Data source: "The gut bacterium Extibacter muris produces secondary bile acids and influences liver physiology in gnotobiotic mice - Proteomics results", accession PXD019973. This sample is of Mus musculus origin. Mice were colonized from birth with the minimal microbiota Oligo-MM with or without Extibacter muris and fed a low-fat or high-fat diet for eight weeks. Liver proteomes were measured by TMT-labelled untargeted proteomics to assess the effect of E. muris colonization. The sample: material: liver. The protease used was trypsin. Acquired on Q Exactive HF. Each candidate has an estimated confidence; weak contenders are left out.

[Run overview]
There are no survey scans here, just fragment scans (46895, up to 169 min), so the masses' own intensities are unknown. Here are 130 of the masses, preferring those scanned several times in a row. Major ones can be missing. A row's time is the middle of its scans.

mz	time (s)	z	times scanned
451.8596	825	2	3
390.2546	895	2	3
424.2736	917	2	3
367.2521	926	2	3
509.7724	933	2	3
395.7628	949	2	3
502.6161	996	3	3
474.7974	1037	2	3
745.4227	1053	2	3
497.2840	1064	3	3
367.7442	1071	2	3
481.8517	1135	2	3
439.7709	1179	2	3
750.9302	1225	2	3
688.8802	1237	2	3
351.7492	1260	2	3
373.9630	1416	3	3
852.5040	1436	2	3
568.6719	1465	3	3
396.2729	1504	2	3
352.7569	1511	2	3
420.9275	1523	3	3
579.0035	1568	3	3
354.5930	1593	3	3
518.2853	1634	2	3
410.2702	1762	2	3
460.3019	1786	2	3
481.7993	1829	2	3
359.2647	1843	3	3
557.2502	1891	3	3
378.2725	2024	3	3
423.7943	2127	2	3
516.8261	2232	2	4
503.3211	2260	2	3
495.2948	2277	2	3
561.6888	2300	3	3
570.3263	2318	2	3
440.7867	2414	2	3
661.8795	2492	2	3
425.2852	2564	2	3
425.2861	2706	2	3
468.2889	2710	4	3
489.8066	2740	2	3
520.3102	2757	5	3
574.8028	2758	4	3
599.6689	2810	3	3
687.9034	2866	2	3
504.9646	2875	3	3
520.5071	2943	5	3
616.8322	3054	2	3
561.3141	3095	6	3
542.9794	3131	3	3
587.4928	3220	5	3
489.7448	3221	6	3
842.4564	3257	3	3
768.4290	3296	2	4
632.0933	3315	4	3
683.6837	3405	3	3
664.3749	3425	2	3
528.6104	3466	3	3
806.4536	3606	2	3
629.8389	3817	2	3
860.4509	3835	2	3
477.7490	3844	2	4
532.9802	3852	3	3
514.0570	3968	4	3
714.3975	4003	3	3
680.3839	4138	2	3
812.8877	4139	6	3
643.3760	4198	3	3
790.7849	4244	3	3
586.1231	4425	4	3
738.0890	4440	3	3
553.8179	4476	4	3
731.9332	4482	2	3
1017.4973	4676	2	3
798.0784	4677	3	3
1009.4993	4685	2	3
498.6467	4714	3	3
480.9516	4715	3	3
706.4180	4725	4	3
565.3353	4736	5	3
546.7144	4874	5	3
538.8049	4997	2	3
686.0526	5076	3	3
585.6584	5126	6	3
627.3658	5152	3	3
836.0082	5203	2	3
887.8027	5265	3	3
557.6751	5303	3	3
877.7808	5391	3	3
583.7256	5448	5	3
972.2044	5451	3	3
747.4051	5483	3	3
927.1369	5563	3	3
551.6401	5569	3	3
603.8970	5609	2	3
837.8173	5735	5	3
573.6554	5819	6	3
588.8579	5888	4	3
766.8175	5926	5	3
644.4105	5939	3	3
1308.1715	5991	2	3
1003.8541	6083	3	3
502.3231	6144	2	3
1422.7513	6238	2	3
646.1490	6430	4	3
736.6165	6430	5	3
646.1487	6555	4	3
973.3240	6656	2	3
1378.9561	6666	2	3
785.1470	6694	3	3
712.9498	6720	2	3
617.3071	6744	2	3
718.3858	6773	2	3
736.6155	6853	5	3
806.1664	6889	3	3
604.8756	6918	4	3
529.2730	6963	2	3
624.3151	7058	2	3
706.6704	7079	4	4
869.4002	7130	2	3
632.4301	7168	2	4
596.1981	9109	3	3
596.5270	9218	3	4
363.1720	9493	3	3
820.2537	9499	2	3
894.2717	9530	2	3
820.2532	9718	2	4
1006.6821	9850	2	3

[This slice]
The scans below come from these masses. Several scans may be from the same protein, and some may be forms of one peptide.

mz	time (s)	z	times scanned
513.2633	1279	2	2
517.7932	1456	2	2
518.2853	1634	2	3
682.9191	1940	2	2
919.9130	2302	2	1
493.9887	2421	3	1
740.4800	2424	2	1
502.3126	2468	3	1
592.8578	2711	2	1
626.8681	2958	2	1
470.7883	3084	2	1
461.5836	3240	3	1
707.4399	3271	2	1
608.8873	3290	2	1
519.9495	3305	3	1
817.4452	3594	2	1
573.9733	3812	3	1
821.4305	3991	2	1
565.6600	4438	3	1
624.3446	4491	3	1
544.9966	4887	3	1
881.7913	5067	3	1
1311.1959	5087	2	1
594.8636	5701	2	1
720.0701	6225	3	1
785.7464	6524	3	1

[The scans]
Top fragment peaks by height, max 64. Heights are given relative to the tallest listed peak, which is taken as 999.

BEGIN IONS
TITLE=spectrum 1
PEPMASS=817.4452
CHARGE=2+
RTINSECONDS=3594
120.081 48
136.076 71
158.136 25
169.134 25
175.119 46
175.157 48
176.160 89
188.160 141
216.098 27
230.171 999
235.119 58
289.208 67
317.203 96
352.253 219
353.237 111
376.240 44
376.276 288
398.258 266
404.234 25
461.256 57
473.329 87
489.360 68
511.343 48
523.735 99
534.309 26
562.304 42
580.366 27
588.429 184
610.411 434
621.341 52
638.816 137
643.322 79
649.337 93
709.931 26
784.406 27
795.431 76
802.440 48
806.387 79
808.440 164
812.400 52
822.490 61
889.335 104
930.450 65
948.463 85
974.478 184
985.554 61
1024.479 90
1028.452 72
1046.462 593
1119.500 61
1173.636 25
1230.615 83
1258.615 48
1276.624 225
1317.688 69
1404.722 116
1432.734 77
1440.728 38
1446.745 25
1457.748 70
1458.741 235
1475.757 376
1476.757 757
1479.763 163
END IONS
Labelled peaks: {"y1+ +K(tmt)": 376.276, "y2+ +L": 489.360, "y3+ +V": 588.429, "y5+ +PD(na)": 822.490, "y6+ +Y": 985.554, "y8+ +TS": 1173.636, "y10+ +SG": 1317.688, "b1+ +(tmt)-S": 317.203, "b2+ +S": 404.234, "b3+ +G": 461.256, "b4+ +T": 562.304, "b5+ +S": 649.337, "b6+ +Y": 812.400, "b8+ +PD(na)": 1046.462, "b10+ +VL": 1258.615, "b8-H2O+": 1028.452, "a1+": 289.208, "a2+": 376.240, "a4+": 534.309, "a5+": 621.341, "a6+": 784.406, "a10+": 1230.615, "precursor-H2O++": 808.440, "imm. Y": 136.076, "tag ion": 230.171}
Sequences that fit: {"(tmt)-SSGTSYPDVLK(tmt) with a sodium ion in place of a proton (+21.982 Da); the site is not settled": 0.90}
Protein: Serine protease 1 (PRSS1, P00760, Bos taurus), a common contaminant

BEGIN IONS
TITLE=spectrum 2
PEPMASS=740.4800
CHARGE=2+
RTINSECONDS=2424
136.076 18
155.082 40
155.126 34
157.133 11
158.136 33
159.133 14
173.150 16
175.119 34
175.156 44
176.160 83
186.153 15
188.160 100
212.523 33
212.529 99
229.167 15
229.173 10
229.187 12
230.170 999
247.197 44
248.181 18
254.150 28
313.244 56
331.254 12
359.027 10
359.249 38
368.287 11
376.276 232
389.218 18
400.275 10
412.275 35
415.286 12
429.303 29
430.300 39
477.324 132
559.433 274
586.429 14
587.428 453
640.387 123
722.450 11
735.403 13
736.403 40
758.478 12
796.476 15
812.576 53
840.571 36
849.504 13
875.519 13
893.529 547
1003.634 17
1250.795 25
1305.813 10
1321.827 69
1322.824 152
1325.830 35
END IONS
Labelled peaks: {"y1+ +K(tmt)": 376.276, "y2+ +T": 477.324, "y3+ +Y": 640.387, "y5+ +GV": 796.476, "y6+ +P": 893.529, "b1+ +(tmt)-K(tmt)": 587.428, "b4+ +PGV": 840.571, "b5+ +Y": 1003.634, "y1-NH3+": 359.249, "y6-H2O+": 875.519, "b4-NH3++": 412.275, "a1+": 559.433, "a4+": 812.576, "internal-PG": 155.082, "internal-PGV": 254.150, "imm. Y": 136.076, "tag ion": 230.170}
Sequences that fit: {"(tmt)-K(tmt)PGVYTK(tmt)": 0.98}
Protein: Serine protease 1 (PRSS1, P00760, Bos taurus) (or a close relative), a common contaminant

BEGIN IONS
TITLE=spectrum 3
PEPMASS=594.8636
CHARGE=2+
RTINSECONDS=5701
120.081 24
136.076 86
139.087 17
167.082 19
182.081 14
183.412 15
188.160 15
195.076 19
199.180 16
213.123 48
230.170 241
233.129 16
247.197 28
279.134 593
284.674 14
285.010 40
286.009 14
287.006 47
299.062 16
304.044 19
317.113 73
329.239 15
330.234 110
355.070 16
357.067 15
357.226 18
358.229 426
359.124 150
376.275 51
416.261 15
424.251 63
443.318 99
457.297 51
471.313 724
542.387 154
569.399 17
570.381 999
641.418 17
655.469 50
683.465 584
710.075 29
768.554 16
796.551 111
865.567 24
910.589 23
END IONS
Labelled peaks: {"y1+ +Y": 182.081, "y2+ +P": 279.134, "b1+ +(tmt)-Q": 358.229, "b2+ +L": 471.313, "b3+ +V": 570.381, "b4+ +L": 683.465, "b5+ +L": 796.551, "b6+ +N": 910.589, "a1+": 330.234, "a2+": 443.318, "a3+": 542.387, "a4+": 655.469, "a5+": 768.554, "imm. Y": 136.076, "tag ion": 230.170}
Sequences that fit: {"(tmt)-QLVLLNPY": 0.99}
Protein: Tetratricopeptide repeat protein 36 (Ttc36, Q8VBW8)

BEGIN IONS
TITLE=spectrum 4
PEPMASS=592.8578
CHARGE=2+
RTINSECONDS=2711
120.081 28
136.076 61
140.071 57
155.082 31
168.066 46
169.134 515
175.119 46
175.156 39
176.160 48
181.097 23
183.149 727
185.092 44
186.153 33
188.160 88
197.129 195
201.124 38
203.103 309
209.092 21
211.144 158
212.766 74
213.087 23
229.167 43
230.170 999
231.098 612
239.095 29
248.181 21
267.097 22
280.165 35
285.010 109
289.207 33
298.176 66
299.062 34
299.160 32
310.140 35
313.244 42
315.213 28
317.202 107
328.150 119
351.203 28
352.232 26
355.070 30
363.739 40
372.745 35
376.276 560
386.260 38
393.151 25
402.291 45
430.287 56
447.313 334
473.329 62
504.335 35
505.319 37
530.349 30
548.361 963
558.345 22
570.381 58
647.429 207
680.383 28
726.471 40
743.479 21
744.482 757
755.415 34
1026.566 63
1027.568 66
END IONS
Labelled peaks: {"y1+ +K(tmt)": 376.276, "y2+ +A": 447.313, "y3+ +T": 548.361, "y4+ +V": 647.429, "y5+ +P": 744.482, "y5++": 372.745, "b2+ +TE": 231.098, "b3+ +P": 328.150, "y2-NH3+": 430.287, "y3-H2O+": 530.349, "y4-H2O++": 315.213, "y5-H2O+": 726.471, "y5-H2O++": 363.739, "b2-H2O+": 213.087, "b3-H2O+": 310.140, "a2+": 203.103, "internal-PV-CO": 169.134, "internal-PI-CO": 183.149, "internal-PV": 197.129, "internal-VT": 201.124, "internal-PI": 211.144, "internal-PVT-H2O": 280.165, "internal-PVT": 298.176, "tag ion": 230.170}
Sequences that fit: {"TEPIPVTAK(tmt)": 0.99}
Protein: Mitochondrial peptide methionine sulfoxide reductase (Msra, Q9D6Y7)

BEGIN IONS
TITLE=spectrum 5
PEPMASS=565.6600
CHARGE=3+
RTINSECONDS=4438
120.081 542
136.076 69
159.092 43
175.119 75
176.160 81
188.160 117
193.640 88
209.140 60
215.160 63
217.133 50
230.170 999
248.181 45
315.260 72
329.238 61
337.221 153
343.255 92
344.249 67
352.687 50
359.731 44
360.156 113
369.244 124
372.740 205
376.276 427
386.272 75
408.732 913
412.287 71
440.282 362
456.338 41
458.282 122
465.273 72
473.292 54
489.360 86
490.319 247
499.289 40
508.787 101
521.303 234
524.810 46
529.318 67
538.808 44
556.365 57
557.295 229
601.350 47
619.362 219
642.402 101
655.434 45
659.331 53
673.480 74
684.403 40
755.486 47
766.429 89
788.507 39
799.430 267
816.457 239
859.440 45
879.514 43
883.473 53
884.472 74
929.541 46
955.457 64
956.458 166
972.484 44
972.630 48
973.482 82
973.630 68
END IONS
Labelled peaks: {"y1+ +K(tmt)": 376.276, "y2+ +N": 490.319, "y3+ +E": 619.362, "y4+ +F": 766.429, "y5+ +L": 879.514, "b1+ +(tmt)-R": 386.272, "b1++": 193.640, "b5+": 816.457, "b5++": 408.732, "b6+ +L": 929.541, "b6++": 465.273, "b7++ +F": 538.808, "y2-NH3+": 473.292, "y3-H2O+": 601.350, "b2-NH3+": 440.282, "b4-NH3+": 684.403, "b5-NH3+": 799.430, "internal-PFD": 360.156, "imm. F": 120.081, "tag ion": 230.170}
Sequences that fit: {"(tmt)-RAPFDLFENK(tmt)": 0.99}
Protein: Heat shock protein HSP 90-beta (Hsp90ab1, P11499)

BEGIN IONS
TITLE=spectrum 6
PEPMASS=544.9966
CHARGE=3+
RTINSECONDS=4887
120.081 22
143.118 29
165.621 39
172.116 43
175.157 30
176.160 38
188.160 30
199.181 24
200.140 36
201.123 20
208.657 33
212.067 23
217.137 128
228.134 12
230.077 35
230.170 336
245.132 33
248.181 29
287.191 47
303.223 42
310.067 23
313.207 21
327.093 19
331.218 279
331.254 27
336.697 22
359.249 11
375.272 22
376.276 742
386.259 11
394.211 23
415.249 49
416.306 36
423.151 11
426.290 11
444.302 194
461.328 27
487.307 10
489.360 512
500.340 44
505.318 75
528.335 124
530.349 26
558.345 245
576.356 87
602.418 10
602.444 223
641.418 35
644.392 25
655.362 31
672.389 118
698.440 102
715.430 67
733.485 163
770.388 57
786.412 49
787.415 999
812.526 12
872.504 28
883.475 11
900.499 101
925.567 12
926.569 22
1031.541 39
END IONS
Labelled peaks: {"y1+ +K(tmt)": 376.276, "y2+ +I": 489.360, "y3+ +L": 602.444, "y4+ +M": 733.485, "b1+ +(tmt)-T": 331.218, "b2+ +L": 444.302, "b3+ +N": 558.345, "b4+ +N": 672.389, "b5+ +D": 787.415, "b6+ +I": 900.499, "b7+ +M": 1031.541, "y1-NH3+": 359.249, "b2-H2O+": 426.290, "b4-NH3+": 655.362, "b5-NH3+": 770.388, "b6-NH3+": 883.475, "a1+": 303.223, "a2+": 416.306, "a3+": 530.349, "a4+": 644.392, "a6+": 872.504, "internal-LN-CO": 200.140, "internal-IM-CO": 217.137, "internal-LN": 228.134, "internal-ND": 230.077, "internal-IM": 245.132, "tag ion": 230.170}
Sequences that fit: {"(tmt)-TLNNDIMLIK(tmt)": 0.99}
Protein: Serine protease 1 (PRSS1, P00760, Bos taurus) (or a close relative), a common contaminant

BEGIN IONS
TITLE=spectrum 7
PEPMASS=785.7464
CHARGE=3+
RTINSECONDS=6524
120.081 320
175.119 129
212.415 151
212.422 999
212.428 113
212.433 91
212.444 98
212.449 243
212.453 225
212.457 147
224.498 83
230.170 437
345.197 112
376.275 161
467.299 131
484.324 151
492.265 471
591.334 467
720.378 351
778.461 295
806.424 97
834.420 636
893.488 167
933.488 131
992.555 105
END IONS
Labelled peaks: {"y1+ +R": 175.119, "y4+ +PVL": 484.324, "y6+ +FF": 778.461, "y7+ +D": 893.488, "y8+ +V": 992.555, "b1+ +(tmt)-D": 345.197, "b2+ +F": 492.265, "b3+ +V": 591.334, "b4+ +E": 720.378, "b5+ +N": 834.420, "b6+ +V": 933.488, "y4-NH3+": 467.299, "a5+": 806.424, "imm. F": 120.081, "tag ion": 230.170}
Sequences that fit: {"(tmt)-DFVENVTSGNAVDFFPVLR": 0.99}
Protein: Cytochrome P450 1A2 (Cyp1a2, P00186)

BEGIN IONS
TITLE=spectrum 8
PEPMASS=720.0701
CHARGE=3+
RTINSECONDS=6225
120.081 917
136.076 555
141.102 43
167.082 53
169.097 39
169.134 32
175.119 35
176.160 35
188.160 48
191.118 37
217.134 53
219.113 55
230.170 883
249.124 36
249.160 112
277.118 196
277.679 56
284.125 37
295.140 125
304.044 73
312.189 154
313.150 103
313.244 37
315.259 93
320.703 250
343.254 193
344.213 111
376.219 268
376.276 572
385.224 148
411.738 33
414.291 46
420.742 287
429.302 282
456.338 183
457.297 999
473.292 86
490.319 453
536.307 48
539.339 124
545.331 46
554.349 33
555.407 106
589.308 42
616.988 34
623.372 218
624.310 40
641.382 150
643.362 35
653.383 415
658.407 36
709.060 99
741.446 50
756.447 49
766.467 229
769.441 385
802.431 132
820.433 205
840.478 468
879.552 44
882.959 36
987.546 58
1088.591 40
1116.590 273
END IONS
Labelled peaks: {"y1+ +K(tmt)": 376.276, "y2+ +N": 490.319, "y3+ +Y": 653.383, "y4+ +L": 766.467, "y5+ +I": 879.552, "b2+ +(tmt)-GG": 344.213, "b3+ +L": 457.297, "b4+ +P": 554.349, "b5+ +S": 641.382, "b6+ +Q": 769.441, "b7+ +A": 840.478, "b8+ +F": 987.546, "b9+ +E": 1116.590, "y2-NH3+": 473.292, "b5-H2O+": 623.372, "a3+": 429.302, "a6+": 741.446, "a9+": 1088.591, "internal-AF-CO": 191.118, "internal-AF": 219.113, "internal-FE-CO": 249.124, "internal-FE": 277.118, "internal-PSQ-H2O": 295.140, "internal-PSQ": 313.150, "imm. F": 120.081, "imm. Y": 136.076, "tag ion": 230.170}
Sequences that fit: {"(tmt)-GGLPSQAFEYILYNK(tmt)": 0.99}
Protein: Pro-cathepsin H (Ctsh, P49935)

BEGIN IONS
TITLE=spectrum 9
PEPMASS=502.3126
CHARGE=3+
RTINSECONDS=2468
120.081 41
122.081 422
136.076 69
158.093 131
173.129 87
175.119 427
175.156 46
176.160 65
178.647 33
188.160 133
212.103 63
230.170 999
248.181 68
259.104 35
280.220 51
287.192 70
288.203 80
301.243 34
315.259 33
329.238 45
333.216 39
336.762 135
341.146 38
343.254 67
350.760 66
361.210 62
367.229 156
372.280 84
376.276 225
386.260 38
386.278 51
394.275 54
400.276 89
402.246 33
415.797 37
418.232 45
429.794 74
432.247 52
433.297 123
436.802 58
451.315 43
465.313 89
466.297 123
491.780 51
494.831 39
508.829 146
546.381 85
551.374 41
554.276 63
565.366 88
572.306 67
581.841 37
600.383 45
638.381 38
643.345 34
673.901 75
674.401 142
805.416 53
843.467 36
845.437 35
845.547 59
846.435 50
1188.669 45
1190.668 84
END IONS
Labelled peaks: {"y1+ +R": 175.119, "y8+": 805.416, "y9++ +K(tmt)": 581.841, "b1+ +(tmt)-L": 343.254, "b2++ +K(tmt)": 350.760, "b3++ +S": 394.275, "b4++ +A": 429.794, "b5++ +A": 465.313, "b6++ +S": 508.829, "b7++ +L": 565.366, "y1-NH3+": 158.093, "a1+": 315.259, "tag ion": 230.170}
Sequences that fit: {"(tmt)-LK(tmt)SAASLNSR": 0.99}
Protein: Serine protease 1 (PRSS1, P00760, Bos taurus), a common contaminant

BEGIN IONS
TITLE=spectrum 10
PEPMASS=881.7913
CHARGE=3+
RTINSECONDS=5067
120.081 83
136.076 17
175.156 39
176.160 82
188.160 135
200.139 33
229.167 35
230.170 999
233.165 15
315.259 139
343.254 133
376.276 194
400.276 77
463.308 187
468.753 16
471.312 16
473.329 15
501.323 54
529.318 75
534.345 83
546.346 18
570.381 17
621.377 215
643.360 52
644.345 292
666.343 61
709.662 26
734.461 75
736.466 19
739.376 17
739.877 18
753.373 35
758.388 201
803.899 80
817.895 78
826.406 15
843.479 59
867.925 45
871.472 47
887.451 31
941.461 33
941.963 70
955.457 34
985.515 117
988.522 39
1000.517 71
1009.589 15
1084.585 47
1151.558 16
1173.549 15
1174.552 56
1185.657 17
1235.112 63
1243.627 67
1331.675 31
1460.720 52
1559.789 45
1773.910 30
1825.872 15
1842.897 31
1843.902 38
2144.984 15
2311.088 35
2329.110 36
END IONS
Labelled peaks: {"y1+ +K(tmt)": 376.276, "y2+ +S": 463.308, "y3+ +A": 534.345, "y4+ +S": 621.377, "y5+ +I": 734.461, "y7+ +QF": 1009.589, "y10+ +GNE(na)": 1331.675, "y10++": 666.343, "y11+ +E": 1460.720, "y12+ +V": 1559.789, "y16++": 1000.517, "b1+ +(tmt)-L": 343.254, "b2+ +G": 400.276, "b3+ +E": 529.318, "b4+ +D": 644.345, "b5+ +N": 758.388, "b6+ +I": 871.472, "b7+ +N": 985.515, "b8+ +V": 1084.585, "a1+": 315.259, "a3+": 501.323, "a6+": 843.479, "imm. F": 120.081, "tag ion": 230.170}
Sequences that fit: {"(tmt)-LGEDNINVVEGNEQFISASK(tmt) + a sodium ion in place of a proton (+21.982 Da) (site open)": 0.90}
Protein: Serine protease 1 (PRSS1, P00760, Bos taurus), a common contaminant

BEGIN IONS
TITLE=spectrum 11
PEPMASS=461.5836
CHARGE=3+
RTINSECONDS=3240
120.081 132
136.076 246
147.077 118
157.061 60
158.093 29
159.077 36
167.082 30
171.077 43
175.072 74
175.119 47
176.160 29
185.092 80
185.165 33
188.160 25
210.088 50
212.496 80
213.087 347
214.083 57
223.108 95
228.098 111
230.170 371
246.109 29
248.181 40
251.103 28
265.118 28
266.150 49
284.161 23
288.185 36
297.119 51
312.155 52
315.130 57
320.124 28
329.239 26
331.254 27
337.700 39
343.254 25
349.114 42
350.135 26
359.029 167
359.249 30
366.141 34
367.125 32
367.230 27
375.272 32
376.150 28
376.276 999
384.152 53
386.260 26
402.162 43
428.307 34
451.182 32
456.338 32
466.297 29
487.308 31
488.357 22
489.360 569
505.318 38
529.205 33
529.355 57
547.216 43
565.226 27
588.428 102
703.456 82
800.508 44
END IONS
Against scan 1, this peptide measures about 251.15 Da lighter. Shared peaks include scan 1's y1+, y2+ and y3+.
Labelled peaks: {"y1+ +K(tmt)": 376.276, "y2+ +L": 489.360, "y3+ +V": 588.428, "y4+ +D": 703.456, "y5+ +P": 800.508, "b2+ +SS": 175.072, "y1-NH3+": 359.249, "b2-H2O+": 157.061, "b3-H2O+": 214.083, "b4-H2O+": 315.130, "b5-H2O+": 402.162, "b6-H2O+": 565.226, "a2+": 147.077, "internal-GT": 159.077, "internal-PD-CO": 185.092, "internal-PD": 213.087, "internal-SY-CO": 223.108, "internal-SGT-H2O": 228.098, "internal-SGT": 246.109, "internal-SY": 251.103, "internal-PDV": 312.155, "internal-YPD": 376.150, "imm. Y": 136.076, "tag ion": 230.170}
Sequences that fit: {"SSGTSYPDVLK(tmt)": 0.99}
Protein: Serine protease 1 (PRSS1, P00760, Bos taurus), a common contaminant

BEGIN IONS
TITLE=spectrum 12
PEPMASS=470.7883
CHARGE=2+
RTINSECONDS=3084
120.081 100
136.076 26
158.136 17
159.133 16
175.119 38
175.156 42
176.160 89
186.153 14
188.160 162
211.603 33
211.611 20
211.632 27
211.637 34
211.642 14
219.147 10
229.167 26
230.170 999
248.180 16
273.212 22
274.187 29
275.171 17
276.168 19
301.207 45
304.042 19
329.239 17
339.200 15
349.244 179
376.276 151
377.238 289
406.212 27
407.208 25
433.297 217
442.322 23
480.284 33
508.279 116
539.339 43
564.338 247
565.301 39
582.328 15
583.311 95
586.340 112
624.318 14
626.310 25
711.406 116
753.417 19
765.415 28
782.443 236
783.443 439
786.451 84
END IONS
Labelled peaks: nothing assigned
Sequences that fit: no peptide assigned

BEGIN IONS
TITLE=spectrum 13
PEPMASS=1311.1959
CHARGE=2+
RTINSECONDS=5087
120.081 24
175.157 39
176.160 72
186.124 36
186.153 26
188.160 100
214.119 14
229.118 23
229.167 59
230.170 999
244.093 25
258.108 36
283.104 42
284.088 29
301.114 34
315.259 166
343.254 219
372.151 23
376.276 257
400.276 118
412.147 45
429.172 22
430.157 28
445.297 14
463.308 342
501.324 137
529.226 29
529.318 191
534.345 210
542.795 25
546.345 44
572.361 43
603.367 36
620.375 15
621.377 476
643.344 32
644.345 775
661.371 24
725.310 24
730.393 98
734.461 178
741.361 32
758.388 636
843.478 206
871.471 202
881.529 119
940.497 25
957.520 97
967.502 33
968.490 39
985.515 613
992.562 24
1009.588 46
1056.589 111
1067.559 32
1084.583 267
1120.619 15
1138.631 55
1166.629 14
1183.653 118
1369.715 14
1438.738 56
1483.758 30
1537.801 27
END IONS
Relative to scan 10, the neutral mass is about 21.97 Da lighter. The peaks in common include scan 10's b7+, b8+, y1+, y2+, y3+, y4+, y5+ and y7+. Moved by the same mass: scan 10's y11+ to 1438.738, y12+ to 1537.801.
Labelled peaks: {"y1+ +K(tmt)": 376.276, "y2+ +S": 463.308, "y3+ +A": 534.345, "y4+ +S": 621.377, "y5+ +I": 734.461, "y6+ +F": 881.529, "y7+ +Q": 1009.588, "y8+ +E": 1138.631, "y11+ +EGN": 1438.738, "y12+ +V": 1537.801, "b1+ +(tmt)-L": 343.254, "b2+ +G": 400.276, "b3+ +E": 529.318, "b4+ +D": 644.345, "b5+ +N": 758.388, "b6+ +I": 871.471, "b7+ +N": 985.515, "b8+ +V": 1084.583, "b9+ +V": 1183.653, "b11+ +EG": 1369.715, "b12+ +N": 1483.758, "y2-H2O+": 445.297, "y4-H2O+": 603.367, "y7-NH3+": 992.562, "y8-H2O+": 1120.619, "b5-NH3+": 741.361, "b7-H2O+": 967.502, "b7-NH3+": 968.490, "b8-NH3+": 1067.559, "b9-NH3+": 1166.629, "a1+": 315.259, "a3+": 501.324, "a5+": 730.393, "a6+": 843.478, "a7+": 957.520, "a8+": 1056.589, "internal-NV-CO": 186.124, "internal-NV": 214.119, "internal-VE": 229.118, "internal-NE": 244.093, "internal-EQ": 258.108, "internal-EGN-H2O": 283.104, "internal-EGN": 301.114, "internal-NEQ": 372.151, "internal-GNEQ": 429.172, "internal-EGNE": 430.157, "imm. F": 120.081, "tag ion": 230.170}
Sequences that fit: {"(tmt)-LGEDNINVVEGNEQFISASK(tmt)": 0.99}
Protein: Serine protease 1 (PRSS1, P00760, Bos taurus), a common contaminant

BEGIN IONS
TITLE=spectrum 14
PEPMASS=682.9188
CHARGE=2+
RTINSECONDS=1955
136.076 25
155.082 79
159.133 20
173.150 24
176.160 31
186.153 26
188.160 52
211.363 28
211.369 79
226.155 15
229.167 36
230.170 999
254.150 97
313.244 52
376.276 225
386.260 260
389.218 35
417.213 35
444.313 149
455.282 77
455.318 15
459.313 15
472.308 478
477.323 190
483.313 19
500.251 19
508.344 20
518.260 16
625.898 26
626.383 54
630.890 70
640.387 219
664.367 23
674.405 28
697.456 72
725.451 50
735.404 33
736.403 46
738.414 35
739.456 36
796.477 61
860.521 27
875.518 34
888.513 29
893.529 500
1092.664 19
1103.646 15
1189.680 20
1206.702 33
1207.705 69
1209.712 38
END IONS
Against scan 2, this peptide measures about 115.12 Da lighter. The peaks in common include that scan's y1+, y2+, y3+, y5+ and y6+. Shifted by that mass: that scan's b1+ to 472.308 (b2+ here), b4+ to 725.451 (b5+ here), b5+ to 888.513 (b6+ here).
Labelled peaks: {"y1+ +K(tmt)": 376.276, "y2+ +T": 477.323, "y3+ +Y": 640.387, "y4+ +V": 739.456, "y5+ +G": 796.477, "y6+ +P": 893.529, "y7++ +K(tmt)": 625.898, "b2+ +NK(tmt)": 472.308, "b4+ +PG": 626.383, "b5+ +V": 725.451, "b6+ +Y": 888.513, "y2-H2O+": 459.313, "y6-H2O+": 875.518, "b2-NH3+": 455.282, "a2+": 444.313, "a5+": 697.456, "a6+": 860.521, "precursor-NH3++": 674.405, "internal-PG": 155.082, "internal-PGV": 254.150, "internal-PGVY": 417.213, "internal-K(tmt)P": 455.318, "internal-PGVYT": 518.260, "imm. Y": 136.076, "tag ion": 230.170}
Sequences that fit: {"NK(tmt)PGVYTK(tmt)": 0.99}
Protein: Serine protease 1 (PRSS1, P00760, Bos taurus), a common contaminant

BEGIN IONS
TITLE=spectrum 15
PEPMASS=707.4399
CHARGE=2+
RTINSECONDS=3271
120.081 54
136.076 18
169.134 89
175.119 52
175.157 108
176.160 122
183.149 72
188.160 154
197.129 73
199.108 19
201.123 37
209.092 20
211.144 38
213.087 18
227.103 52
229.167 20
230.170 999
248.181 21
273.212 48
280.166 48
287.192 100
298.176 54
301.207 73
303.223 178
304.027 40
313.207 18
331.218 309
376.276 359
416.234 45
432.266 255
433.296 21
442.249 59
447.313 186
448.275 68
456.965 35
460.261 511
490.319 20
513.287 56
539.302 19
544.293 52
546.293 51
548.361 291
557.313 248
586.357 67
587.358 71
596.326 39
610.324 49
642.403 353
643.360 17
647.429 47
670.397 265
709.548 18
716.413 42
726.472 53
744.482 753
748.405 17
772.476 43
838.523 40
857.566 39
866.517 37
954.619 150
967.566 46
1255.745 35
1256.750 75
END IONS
Compared with scan 4, the neutral mass is about 229.16 Da heavier. Recurring here: that scan's y1+, y2+, y3+, y4+ and y5+. Shifted by that mass: that scan's b2+ to 460.261, b3+ to 557.313.
Labelled peaks: {"y1+ +K(tmt)": 376.276, "y2+ +A": 447.313, "y3+ +T": 548.361, "y4+ +V": 647.429, "y5+ +P": 744.482, "y6+ +I": 857.566, "y7+ +P": 954.619, "b1+ +(tmt)-T": 331.218, "b2+ +E": 460.261, "b3+ +P": 557.313, "b4+ +I": 670.397, "b6+ +PV": 866.517, "b7+ +T": 967.566, "y5-H2O+": 726.472, "b2-H2O+": 442.249, "b3-H2O+": 539.302, "a1+": 303.223, "a2+": 432.266, "a4+": 642.403, "a6+": 838.523, "internal-PV-CO": 169.134, "internal-PI-CO": 183.149, "internal-PV": 197.129, "internal-EP-CO": 199.108, "internal-VT": 201.123, "internal-EP-H2O": 209.092, "internal-PI": 211.144, "internal-EP": 227.103, "internal-PVT-H2O": 280.166, "internal-PVT": 298.176, "tag ion": 230.170}
Sequences that fit: {"(tmt)-TEPIPVTAK(tmt)": 0.99}
Protein: Mitochondrial peptide methionine sulfoxide reductase (Msra, Q9D6Y7)

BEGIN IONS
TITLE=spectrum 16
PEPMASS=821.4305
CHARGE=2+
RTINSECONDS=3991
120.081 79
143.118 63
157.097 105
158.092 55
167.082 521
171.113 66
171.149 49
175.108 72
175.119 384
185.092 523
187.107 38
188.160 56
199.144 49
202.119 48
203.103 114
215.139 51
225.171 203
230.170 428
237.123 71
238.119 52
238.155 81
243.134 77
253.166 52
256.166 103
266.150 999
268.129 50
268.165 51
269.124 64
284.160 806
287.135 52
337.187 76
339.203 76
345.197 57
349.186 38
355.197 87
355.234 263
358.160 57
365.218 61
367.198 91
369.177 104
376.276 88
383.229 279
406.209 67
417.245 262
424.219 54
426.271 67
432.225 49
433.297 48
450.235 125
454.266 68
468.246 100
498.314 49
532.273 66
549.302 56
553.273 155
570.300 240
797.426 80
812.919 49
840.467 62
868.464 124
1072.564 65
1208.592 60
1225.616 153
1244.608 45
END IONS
Labelled peaks: {"y1+ +R": 175.119, "y3+ +LE": 417.245, "y4+ +D": 532.273, "y10+": 1072.564, "y12+ +GD": 1244.608, "b5+": 570.300, "b8+ +VAG": 797.426, "b9+ +A": 868.464, "b12+ +LED": 1225.616, "y1-NH3+": 158.092, "y2-NH3+": 287.135, "b2-NH3+": 253.166, "b5-NH3+": 553.273, "b12-NH3+": 1208.592, "a9+": 840.467, "precursor-NH3++": 812.919, "internal-LED": 358.160}
Sequences that fit: {"RLQGDVAGALEDLER": 0.99}
Protein: Tetratricopeptide repeat protein 36 (Ttc36, Q8VBW8)

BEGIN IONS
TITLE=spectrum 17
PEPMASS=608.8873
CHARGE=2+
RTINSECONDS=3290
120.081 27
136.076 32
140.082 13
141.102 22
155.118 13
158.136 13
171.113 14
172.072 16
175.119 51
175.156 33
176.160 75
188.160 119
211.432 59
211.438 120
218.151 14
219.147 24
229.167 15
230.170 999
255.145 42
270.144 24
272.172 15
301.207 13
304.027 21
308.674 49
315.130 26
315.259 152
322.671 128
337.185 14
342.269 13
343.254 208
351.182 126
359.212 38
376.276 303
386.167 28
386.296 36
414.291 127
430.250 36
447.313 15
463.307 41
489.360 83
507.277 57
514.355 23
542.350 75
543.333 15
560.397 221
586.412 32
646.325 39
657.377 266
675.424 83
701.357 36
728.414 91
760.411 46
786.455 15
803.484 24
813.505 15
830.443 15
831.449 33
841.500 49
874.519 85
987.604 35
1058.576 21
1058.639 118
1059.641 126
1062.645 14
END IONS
Labelled peaks: {"y1+ +K(tmt)": 376.276, "y2+ +L": 489.360, "y3+ +A": 560.397, "y4+ +D": 675.424, "y5+ +Q": 803.484, "y6+ +A": 874.519, "b1+ +(tmt)-L": 343.254, "b2+ +A": 414.291, "b3+ +Q": 542.350, "b4+ +D": 657.377, "b5+ +A": 728.414, "b6+ +L": 841.500, "y5-NH3+": 786.455, "a1+": 315.259, "a2+": 386.296, "a3+": 514.355, "a6+": 813.505, "internal-AQD": 315.130, "internal-AQDA": 386.167, "tag ion": 230.170}
Sequences that fit: {"(tmt)-LAQDALK(tmt)": 0.99}
Protein: Cytochrome P450 1A2 (Cyp1a2, P00186) (or a close relative)

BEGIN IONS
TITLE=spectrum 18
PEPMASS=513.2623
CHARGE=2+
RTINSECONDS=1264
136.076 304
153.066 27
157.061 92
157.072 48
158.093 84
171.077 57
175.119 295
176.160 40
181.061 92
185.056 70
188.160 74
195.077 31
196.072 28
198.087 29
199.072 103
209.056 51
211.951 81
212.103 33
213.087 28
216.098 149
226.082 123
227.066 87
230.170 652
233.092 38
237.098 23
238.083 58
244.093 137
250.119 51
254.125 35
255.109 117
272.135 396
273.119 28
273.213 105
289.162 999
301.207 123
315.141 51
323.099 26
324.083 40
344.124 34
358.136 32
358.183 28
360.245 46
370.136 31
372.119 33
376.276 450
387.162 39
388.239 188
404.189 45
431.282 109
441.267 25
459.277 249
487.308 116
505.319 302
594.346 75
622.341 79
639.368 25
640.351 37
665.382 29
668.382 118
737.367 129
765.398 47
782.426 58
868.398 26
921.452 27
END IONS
Labelled peaks: {"y1+ +R": 175.119, "y2+ +N": 289.162, "y3+ +N(deam)": 404.189, "b1+ +(tmt)-A": 301.207, "b2+ +S": 388.239, "b3+ +A": 459.277, "b4+ +Y": 622.341, "b5+ +N(deam)": 737.367, "y1-NH3+": 158.093, "y2-NH3+": 272.135, "y3-NH3+": 387.162, "b3-H2O+": 441.267, "a1+": 273.213, "a2+": 360.245, "a3+": 431.282, "a4+": 594.346, "imm. Y": 136.076, "tag ion": 230.170}
Sequences that fit: {"(tmt)-ASAYN(deam)NR": 0.99}
Protein: Tetratricopeptide repeat protein 36 (Ttc36, Q8VBW8)

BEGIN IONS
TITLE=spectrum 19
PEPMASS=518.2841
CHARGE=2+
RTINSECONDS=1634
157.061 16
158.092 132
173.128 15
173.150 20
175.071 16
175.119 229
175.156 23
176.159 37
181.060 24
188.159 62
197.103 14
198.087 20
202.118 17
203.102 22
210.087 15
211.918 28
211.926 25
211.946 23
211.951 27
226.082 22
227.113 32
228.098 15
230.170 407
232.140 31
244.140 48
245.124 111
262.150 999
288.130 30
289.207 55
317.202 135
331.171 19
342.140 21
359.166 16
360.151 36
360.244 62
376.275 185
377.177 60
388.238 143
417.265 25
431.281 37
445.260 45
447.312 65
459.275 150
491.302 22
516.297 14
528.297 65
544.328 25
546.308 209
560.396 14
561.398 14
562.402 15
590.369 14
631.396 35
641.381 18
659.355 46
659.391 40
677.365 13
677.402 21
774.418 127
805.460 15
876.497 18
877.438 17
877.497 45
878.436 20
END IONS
Labelled peaks: {"y1+ +R": 175.119, "y2+ +S": 262.150, "y3+ +N(deam)": 377.177, "b1+ +(tmt)-S": 317.202, "b2+ +A": 388.238, "b3+ +A": 459.275, "b4+ +S": 546.308, "b5+ +L": 659.391, "b6+ +N(deam)": 774.418, "y1-NH3+": 158.092, "y2-H2O+": 244.140, "y2-NH3+": 245.124, "y3-H2O+": 359.166, "y3-NH3+": 360.151, "b4-H2O+": 528.297, "b5-H2O+": 641.381, "a1+": 289.207, "a2+": 360.244, "a3+": 431.281, "a5+": 631.396, "tag ion": 230.170}
Sequences that fit: {"(tmt)-SAASLN(deam)SR": 0.99}
Protein: Serine protease 1 (PRSS1, P00760, Bos taurus), a common contaminant

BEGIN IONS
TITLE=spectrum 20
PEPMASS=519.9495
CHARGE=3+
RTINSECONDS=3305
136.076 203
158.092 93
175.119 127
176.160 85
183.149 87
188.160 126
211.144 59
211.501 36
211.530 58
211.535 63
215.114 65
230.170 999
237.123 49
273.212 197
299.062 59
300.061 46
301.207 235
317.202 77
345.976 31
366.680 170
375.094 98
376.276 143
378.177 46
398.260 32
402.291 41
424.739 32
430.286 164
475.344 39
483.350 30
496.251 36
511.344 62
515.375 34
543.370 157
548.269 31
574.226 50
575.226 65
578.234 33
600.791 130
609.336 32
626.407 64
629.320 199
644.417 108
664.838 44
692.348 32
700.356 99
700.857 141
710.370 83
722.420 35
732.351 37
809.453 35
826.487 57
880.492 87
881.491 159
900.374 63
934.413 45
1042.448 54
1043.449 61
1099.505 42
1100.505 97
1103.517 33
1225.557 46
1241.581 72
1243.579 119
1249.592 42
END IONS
Labelled peaks: nothing assigned
Sequences that fit: no peptide assigned

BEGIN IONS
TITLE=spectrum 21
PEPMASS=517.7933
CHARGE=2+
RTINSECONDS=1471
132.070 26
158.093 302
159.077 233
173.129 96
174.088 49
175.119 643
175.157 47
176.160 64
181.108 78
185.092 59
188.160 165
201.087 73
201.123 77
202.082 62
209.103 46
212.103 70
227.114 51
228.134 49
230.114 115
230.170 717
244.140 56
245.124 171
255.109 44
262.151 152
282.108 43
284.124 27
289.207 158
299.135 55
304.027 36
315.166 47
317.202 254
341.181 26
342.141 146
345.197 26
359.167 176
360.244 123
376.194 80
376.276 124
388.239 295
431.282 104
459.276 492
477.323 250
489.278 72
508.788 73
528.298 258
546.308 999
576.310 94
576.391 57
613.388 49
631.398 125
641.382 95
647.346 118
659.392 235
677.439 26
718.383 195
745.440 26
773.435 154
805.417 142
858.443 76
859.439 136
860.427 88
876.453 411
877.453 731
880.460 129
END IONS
Relative to scan 19, the neutral mass is about 0.98 Da lighter. The peaks in common include that scan's b1+, b2+, b3+, b4+, b5+, y1+ and y2+. Moved by the same mass: scan 19's b6+ to 773.435, y3+ to 376.194.
Labelled peaks: {"y1+ +R": 175.119, "y2+ +S": 262.151, "y3+ +N": 376.194, "y4+ +L": 489.278, "y5+ +S": 576.310, "y6+ +A": 647.346, "y7+ +A": 718.383, "b1+ +(tmt)-S": 317.202, "b2+ +A": 388.239, "b3+ +A": 459.276, "b4+ +S": 546.308, "b5+ +L": 659.392, "b6+ +N": 773.435, "y1-NH3+": 158.093, "y2-H2O+": 244.140, "y2-NH3+": 245.124, "y3-NH3+": 359.167, "b4-H2O+": 528.298, "b5-H2O+": 641.382, "a1+": 289.207, "a2+": 360.244, "a3+": 431.282, "a5+": 631.398, "a6+": 745.440, "precursor-H2O++": 508.788, "internal-AS": 159.077, "internal-SL-CO": 173.129, "internal-NS-CO": 174.088, "internal-SL": 201.123, "internal-NS": 202.082, "internal-AAS-H2O": 212.103, "internal-LN": 228.134, "internal-AAS": 230.114, "internal-SLN": 315.166, "tag ion": 230.170}
Sequences that fit: {"(tmt)-SAASLNSR": 0.99}
Protein: Serine protease 1 (PRSS1, P00760, Bos taurus), a common contaminant

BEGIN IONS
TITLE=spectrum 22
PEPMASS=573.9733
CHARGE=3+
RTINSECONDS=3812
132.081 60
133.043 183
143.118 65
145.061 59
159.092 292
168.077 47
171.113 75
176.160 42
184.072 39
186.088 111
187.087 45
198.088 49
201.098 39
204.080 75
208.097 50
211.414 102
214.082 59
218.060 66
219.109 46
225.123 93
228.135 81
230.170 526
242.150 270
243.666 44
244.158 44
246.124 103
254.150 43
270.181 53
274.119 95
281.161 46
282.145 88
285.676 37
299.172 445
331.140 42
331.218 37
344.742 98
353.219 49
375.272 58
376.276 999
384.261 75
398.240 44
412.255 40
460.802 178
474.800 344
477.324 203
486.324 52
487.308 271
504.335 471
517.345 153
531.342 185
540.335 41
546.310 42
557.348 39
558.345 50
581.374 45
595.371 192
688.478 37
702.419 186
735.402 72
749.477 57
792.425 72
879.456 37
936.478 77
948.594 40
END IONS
Labelled peaks: {"y1+ +K(tmt)": 376.276, "y2+ +Q": 504.335, "y4+ +C(cam)A": 735.402, "y5+ +G": 792.425, "y6+ +S": 879.456, "y7+ +G": 936.478, "b2+ +LQ": 242.150, "b3+ +G": 299.172, "b4+ +I": 412.255, "y2-H2O+": 486.324, "y2-NH3+": 487.308, "y2-NH3++": 244.158, "y3-NH3+": 558.345, "b2-NH3+": 225.123, "b3-H2O+": 281.161, "b3-NH3+": 282.145, "a4+": 384.261, "internal-GI-CO": 143.118, "internal-GS": 145.061, "internal-GI": 171.113, "internal-QG": 186.088, "internal-GC(cam)": 218.060, "internal-SW-CO": 246.124, "internal-GIV": 270.181, "internal-SW": 274.119, "internal-SWG": 331.140, "internal-QGIV": 398.240, "imm. C(cam)": 133.043, "imm. W": 159.092, "tag ion": 230.170}
Sequences that fit: {"LQGIVSWGSGC(cam)AQK(tmt)": 0.99}
Protein: Serine protease 1 (PRSS1, P00760, Bos taurus), a common contaminant

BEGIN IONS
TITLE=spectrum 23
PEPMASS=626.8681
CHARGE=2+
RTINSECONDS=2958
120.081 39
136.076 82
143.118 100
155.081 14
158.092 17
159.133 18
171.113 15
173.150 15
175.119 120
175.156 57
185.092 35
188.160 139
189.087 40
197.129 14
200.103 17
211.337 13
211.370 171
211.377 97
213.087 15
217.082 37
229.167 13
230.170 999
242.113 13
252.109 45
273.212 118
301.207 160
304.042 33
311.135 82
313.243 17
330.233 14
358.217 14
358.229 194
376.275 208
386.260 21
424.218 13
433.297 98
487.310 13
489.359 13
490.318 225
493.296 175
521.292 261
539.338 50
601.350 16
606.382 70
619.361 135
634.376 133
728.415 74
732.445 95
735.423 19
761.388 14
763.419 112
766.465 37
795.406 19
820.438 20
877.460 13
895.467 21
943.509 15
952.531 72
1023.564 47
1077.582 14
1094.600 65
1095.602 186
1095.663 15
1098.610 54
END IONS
Labelled peaks: {"y1+ +K(tmt)": 376.275, "y2+ +G": 433.297, "y3+ +G": 490.318, "y4+ +E": 619.361, "y5+ +L": 732.445, "y7+ +GY": 952.531, "b1+ +(tmt)-A": 301.207, "b2+ +G": 358.229, "b3+ +Y": 521.292, "b4+ +L": 634.376, "b5+ +E": 763.419, "b6+ +G": 820.438, "b7+ +G": 877.460, "y4-H2O+": 601.350, "a1+": 273.212, "a2+": 330.233, "a3+": 493.296, "a4+": 606.382, "a5+": 735.423, "imm. Y": 136.076, "tag ion": 230.170}
Sequences that fit: {"(tmt)-AGYLEGGK(tmt)": 0.99}
Protein: Serine protease 1 (PRSS1, P00760, Bos taurus), a common contaminant

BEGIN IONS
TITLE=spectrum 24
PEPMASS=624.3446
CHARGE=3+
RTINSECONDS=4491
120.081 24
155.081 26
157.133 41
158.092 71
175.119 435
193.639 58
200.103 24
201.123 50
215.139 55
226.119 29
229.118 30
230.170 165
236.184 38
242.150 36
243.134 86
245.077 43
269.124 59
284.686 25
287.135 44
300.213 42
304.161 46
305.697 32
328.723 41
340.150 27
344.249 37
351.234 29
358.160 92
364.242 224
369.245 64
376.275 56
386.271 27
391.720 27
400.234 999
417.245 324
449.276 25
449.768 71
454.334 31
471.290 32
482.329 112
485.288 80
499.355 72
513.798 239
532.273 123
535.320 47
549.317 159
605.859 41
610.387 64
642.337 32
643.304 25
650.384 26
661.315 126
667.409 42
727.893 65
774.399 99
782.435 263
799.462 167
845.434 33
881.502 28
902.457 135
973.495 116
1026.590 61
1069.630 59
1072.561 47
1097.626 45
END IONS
Relative to scan 16, this peptide measures about 229.17 Da heavier. The peaks in common include scan 16's y1+, y3+, y4+ and y10+. Shifted by that mass: scan 16's b5+ to 799.462, b8+ to 1026.590, b9+ to 1097.626.
Labelled peaks: {"y1+ +R": 175.119, "y2+ +E": 304.161, "y3+ +L": 417.245, "y4+ +D": 532.273, "y5+ +E": 661.315, "y6+ +L": 774.399, "y7+ +A": 845.434, "y8+ +G": 902.457, "y9+ +A": 973.495, "y10+ +V": 1072.561, "b1+ +(tmt)-R": 386.271, "b1++": 193.639, "b2+ +L": 499.355, "b5+ +QGD": 799.462, "b5++": 400.234, "b6++ +V": 449.768, "b7++ +A": 485.288, "b8+ +G": 1026.590, "b8++": 513.798, "b9+ +A": 1097.626, "b9++": 549.317, "b10++ +L": 605.859, "b12++ +ED": 727.893, "y1-NH3+": 158.092, "y2-NH3+": 287.135, "y5-H2O+": 643.304, "b2-NH3+": 482.329, "b3-NH3+": 610.387, "b3-NH3++": 305.697, "b4-NH3+": 667.409, "b5-NH3+": 782.435, "b5-NH3++": 391.720, "b6-NH3+": 881.502, "a9+": 1069.630, "internal-AGA": 200.103, "internal-DL-CO": 201.123, "internal-LE-CO": 215.139, "internal-DL": 229.118, "internal-LQ": 242.150, "internal-LE": 243.134, "internal-ED": 245.077, "internal-LED-H2O": 340.150, "internal-LED": 358.160, "tag ion": 230.170}
Sequences that fit: {"(tmt)-RLQGDVAGALEDLER": 0.99}
Protein: Tetratricopeptide repeat protein 36 (Ttc36, Q8VBW8)

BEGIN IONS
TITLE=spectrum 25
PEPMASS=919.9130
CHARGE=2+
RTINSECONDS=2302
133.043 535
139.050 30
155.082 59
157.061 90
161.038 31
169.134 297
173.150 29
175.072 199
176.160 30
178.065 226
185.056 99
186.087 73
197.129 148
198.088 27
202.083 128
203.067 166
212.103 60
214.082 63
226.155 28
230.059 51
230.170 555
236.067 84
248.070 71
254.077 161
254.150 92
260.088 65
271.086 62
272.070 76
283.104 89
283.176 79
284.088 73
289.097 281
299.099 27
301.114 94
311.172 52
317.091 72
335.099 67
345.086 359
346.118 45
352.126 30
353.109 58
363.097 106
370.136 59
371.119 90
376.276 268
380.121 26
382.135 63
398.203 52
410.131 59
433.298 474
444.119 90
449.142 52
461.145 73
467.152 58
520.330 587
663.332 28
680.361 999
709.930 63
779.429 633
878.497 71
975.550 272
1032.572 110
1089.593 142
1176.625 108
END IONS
Labelled peaks: {"y1+ +K(tmt)": 376.276, "y2+ +G": 433.298, "y3+ +S": 520.330, "y4+ +C(cam)": 680.361, "y5+ +V": 779.429, "y6+ +V": 878.497, "y7+ +P": 975.550, "y8+ +G": 1032.572, "y9+ +G": 1089.593, "y10+ +S": 1176.625, "b2+ +DS": 203.067, "b3+ +C(cam)": 363.097, "y4-NH3+": 663.332, "b2-H2O+": 185.056, "b3-H2O+": 345.086, "a2+": 175.072, "a3+": 335.099, "internal-GP": 155.082, "internal-PV-CO": 169.134, "internal-QG": 186.087, "internal-PV": 197.129, "internal-SGG": 202.083, "internal-GGP": 212.103, "internal-SC(cam)-H2O": 230.059, "internal-SC(cam)": 248.070, "internal-GPV": 254.150, "internal-GDS": 260.088, "internal-C(cam)Q": 289.097, "internal-QGD": 301.114, "internal-GGPV": 311.172, "internal-C(cam)QG": 346.118, "internal-C(cam)QGD": 461.145, "imm. C(cam)": 133.043, "tag ion": 230.170}
Sequences that fit: {"DSC(cam)QGDSGGPVVC(cam)SGK(tmt)": 0.99}
Protein: Serine protease 1 (PRSS1, P00760, Bos taurus), a common contaminant

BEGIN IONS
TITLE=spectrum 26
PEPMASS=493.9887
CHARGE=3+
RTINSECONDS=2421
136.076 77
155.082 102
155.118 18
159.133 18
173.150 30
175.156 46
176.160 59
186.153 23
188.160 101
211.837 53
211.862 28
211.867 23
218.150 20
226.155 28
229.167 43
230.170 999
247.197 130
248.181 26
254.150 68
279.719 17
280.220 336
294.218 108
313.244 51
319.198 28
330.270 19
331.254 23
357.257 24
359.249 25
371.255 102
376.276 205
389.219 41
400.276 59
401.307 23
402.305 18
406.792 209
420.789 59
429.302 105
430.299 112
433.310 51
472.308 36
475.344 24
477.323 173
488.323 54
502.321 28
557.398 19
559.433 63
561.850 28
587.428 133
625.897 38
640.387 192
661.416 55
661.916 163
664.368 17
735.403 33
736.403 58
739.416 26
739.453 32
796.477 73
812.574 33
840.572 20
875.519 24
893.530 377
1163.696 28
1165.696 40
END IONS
Same neutral mass as scan 2, at another charge and at about the same time. Shared peaks include scan 2's b1+, b4+, y1+, y2+, y3+, y5+ and y6+.
Labelled peaks: {"y1+ +K(tmt)": 376.276, "y2+ +T": 477.323, "y3+ +Y": 640.387, "y4+ +V": 739.453, "y5+ +G": 796.477, "y6+ +P": 893.530, "b1+ +(tmt)-K(tmt)": 587.428, "b1++": 294.218, "b3++ +PG": 371.255, "b4+ +V": 840.572, "b4++": 420.789, "b5++ +Y": 502.321, "y1-NH3+": 359.249, "y6-H2O+": 875.519, "a1+": 559.433, "a4+": 812.574, "internal-PGV": 254.150, "imm. Y": 136.076, "tag ion": 230.170}
Sequences that fit: {"(tmt)-K(tmt)PGVYTK(tmt)": 0.99}
Protein: Serine protease 1 (PRSS1, P00760, Bos taurus) (or a close relative), a common contaminant

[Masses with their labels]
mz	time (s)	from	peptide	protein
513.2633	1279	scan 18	(tmt)-ASAYN(deam)NR	Ttc36
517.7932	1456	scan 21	(tmt)-SAASLNSR	PRSS1 of Bos taurus, a contaminant
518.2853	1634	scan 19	(tmt)-SAASLN(deam)SR	PRSS1 of Bos taurus, a contaminant
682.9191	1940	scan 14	NK(tmt)PGVYTK(tmt)	PRSS1 of Bos taurus, a contaminant
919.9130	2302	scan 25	DSC(cam)QGDSGGPVVC(cam)SGK(tmt)	PRSS1 of Bos taurus, a contaminant
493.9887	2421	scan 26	(tmt)-K(tmt)PGVYTK(tmt)	PRSS1 of Bos taurus (or a close relative), a contaminant
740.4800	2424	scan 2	(tmt)-K(tmt)PGVYTK(tmt)	PRSS1 of Bos taurus (or a close relative), a contaminant
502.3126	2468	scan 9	(tmt)-LK(tmt)SAASLNSR	PRSS1 of Bos taurus, a contaminant
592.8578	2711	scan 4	TEPIPVTAK(tmt)	Msra
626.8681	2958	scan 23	(tmt)-AGYLEGGK(tmt)	PRSS1 of Bos taurus, a contaminant
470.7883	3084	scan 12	unassigned	-
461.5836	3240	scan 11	SSGTSYPDVLK(tmt)	PRSS1 of Bos taurus, a contaminant
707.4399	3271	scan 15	(tmt)-TEPIPVTAK(tmt)	Msra
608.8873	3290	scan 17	(tmt)-LAQDALK(tmt)	Cyp1a2 (or a close relative)
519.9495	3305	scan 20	unassigned	-
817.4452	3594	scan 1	(tmt)-SSGTSYPDVLK(tmt), carrying a sodium ion in place of a proton (+21.982 Da) at an undetermined site	PRSS1 of Bos taurus, a contaminant
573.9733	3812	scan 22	LQGIVSWGSGC(cam)AQK(tmt)	PRSS1 of Bos taurus, a contaminant
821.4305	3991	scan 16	RLQGDVAGALEDLER	Ttc36
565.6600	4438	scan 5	(tmt)-RAPFDLFENK(tmt)	Hsp90ab1
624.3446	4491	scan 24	(tmt)-RLQGDVAGALEDLER	Ttc36
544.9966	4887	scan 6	(tmt)-TLNNDIMLIK(tmt)	PRSS1 of Bos taurus (or a close relative), a contaminant
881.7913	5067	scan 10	(tmt)-LGEDNINVVEGNEQFISASK(tmt) and a sodium ion in place of a proton (+21.982 Da), position not fixed by the fragments	PRSS1 of Bos taurus, a contaminant
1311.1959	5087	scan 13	(tmt)-LGEDNINVVEGNEQFISASK(tmt)	PRSS1 of Bos taurus, a contaminant
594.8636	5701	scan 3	(tmt)-QLVLLNPY	Ttc36
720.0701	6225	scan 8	(tmt)-GGLPSQAFEYILYNK(tmt)	Ctsh
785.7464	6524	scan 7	(tmt)-DFVENVTSGNAVDFFPVLR	Cyp1a2

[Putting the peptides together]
- Scans 1, 2, 6, 9, 10, 11, 13, 14, 19, 21, 22, 23, 25 and 26: 10 peptides of Serine protease 1 (PRSS1, P00760, Bos taurus), a common contaminant. These scans cover residues 73-92, 103-122, 149-159 and 186-231 of its 246 residues. 2 of the peptides could also come from a close relative.
- Scans 3, 16, 18 and 24: 3 peptides of Tetratricopeptide repeat protein 36 (Ttc36, Q8VBW8). These scans cover residues 82-88, 93-107 and 157-164 of its 186 residues.
- Scans 7 and 17: 2 peptides of Cytochrome P450 1A2 (Cyp1a2, P00186). These scans cover residues 138-144 and 224-242 of its 513 residues. 1 of the peptides could also come from a close relative.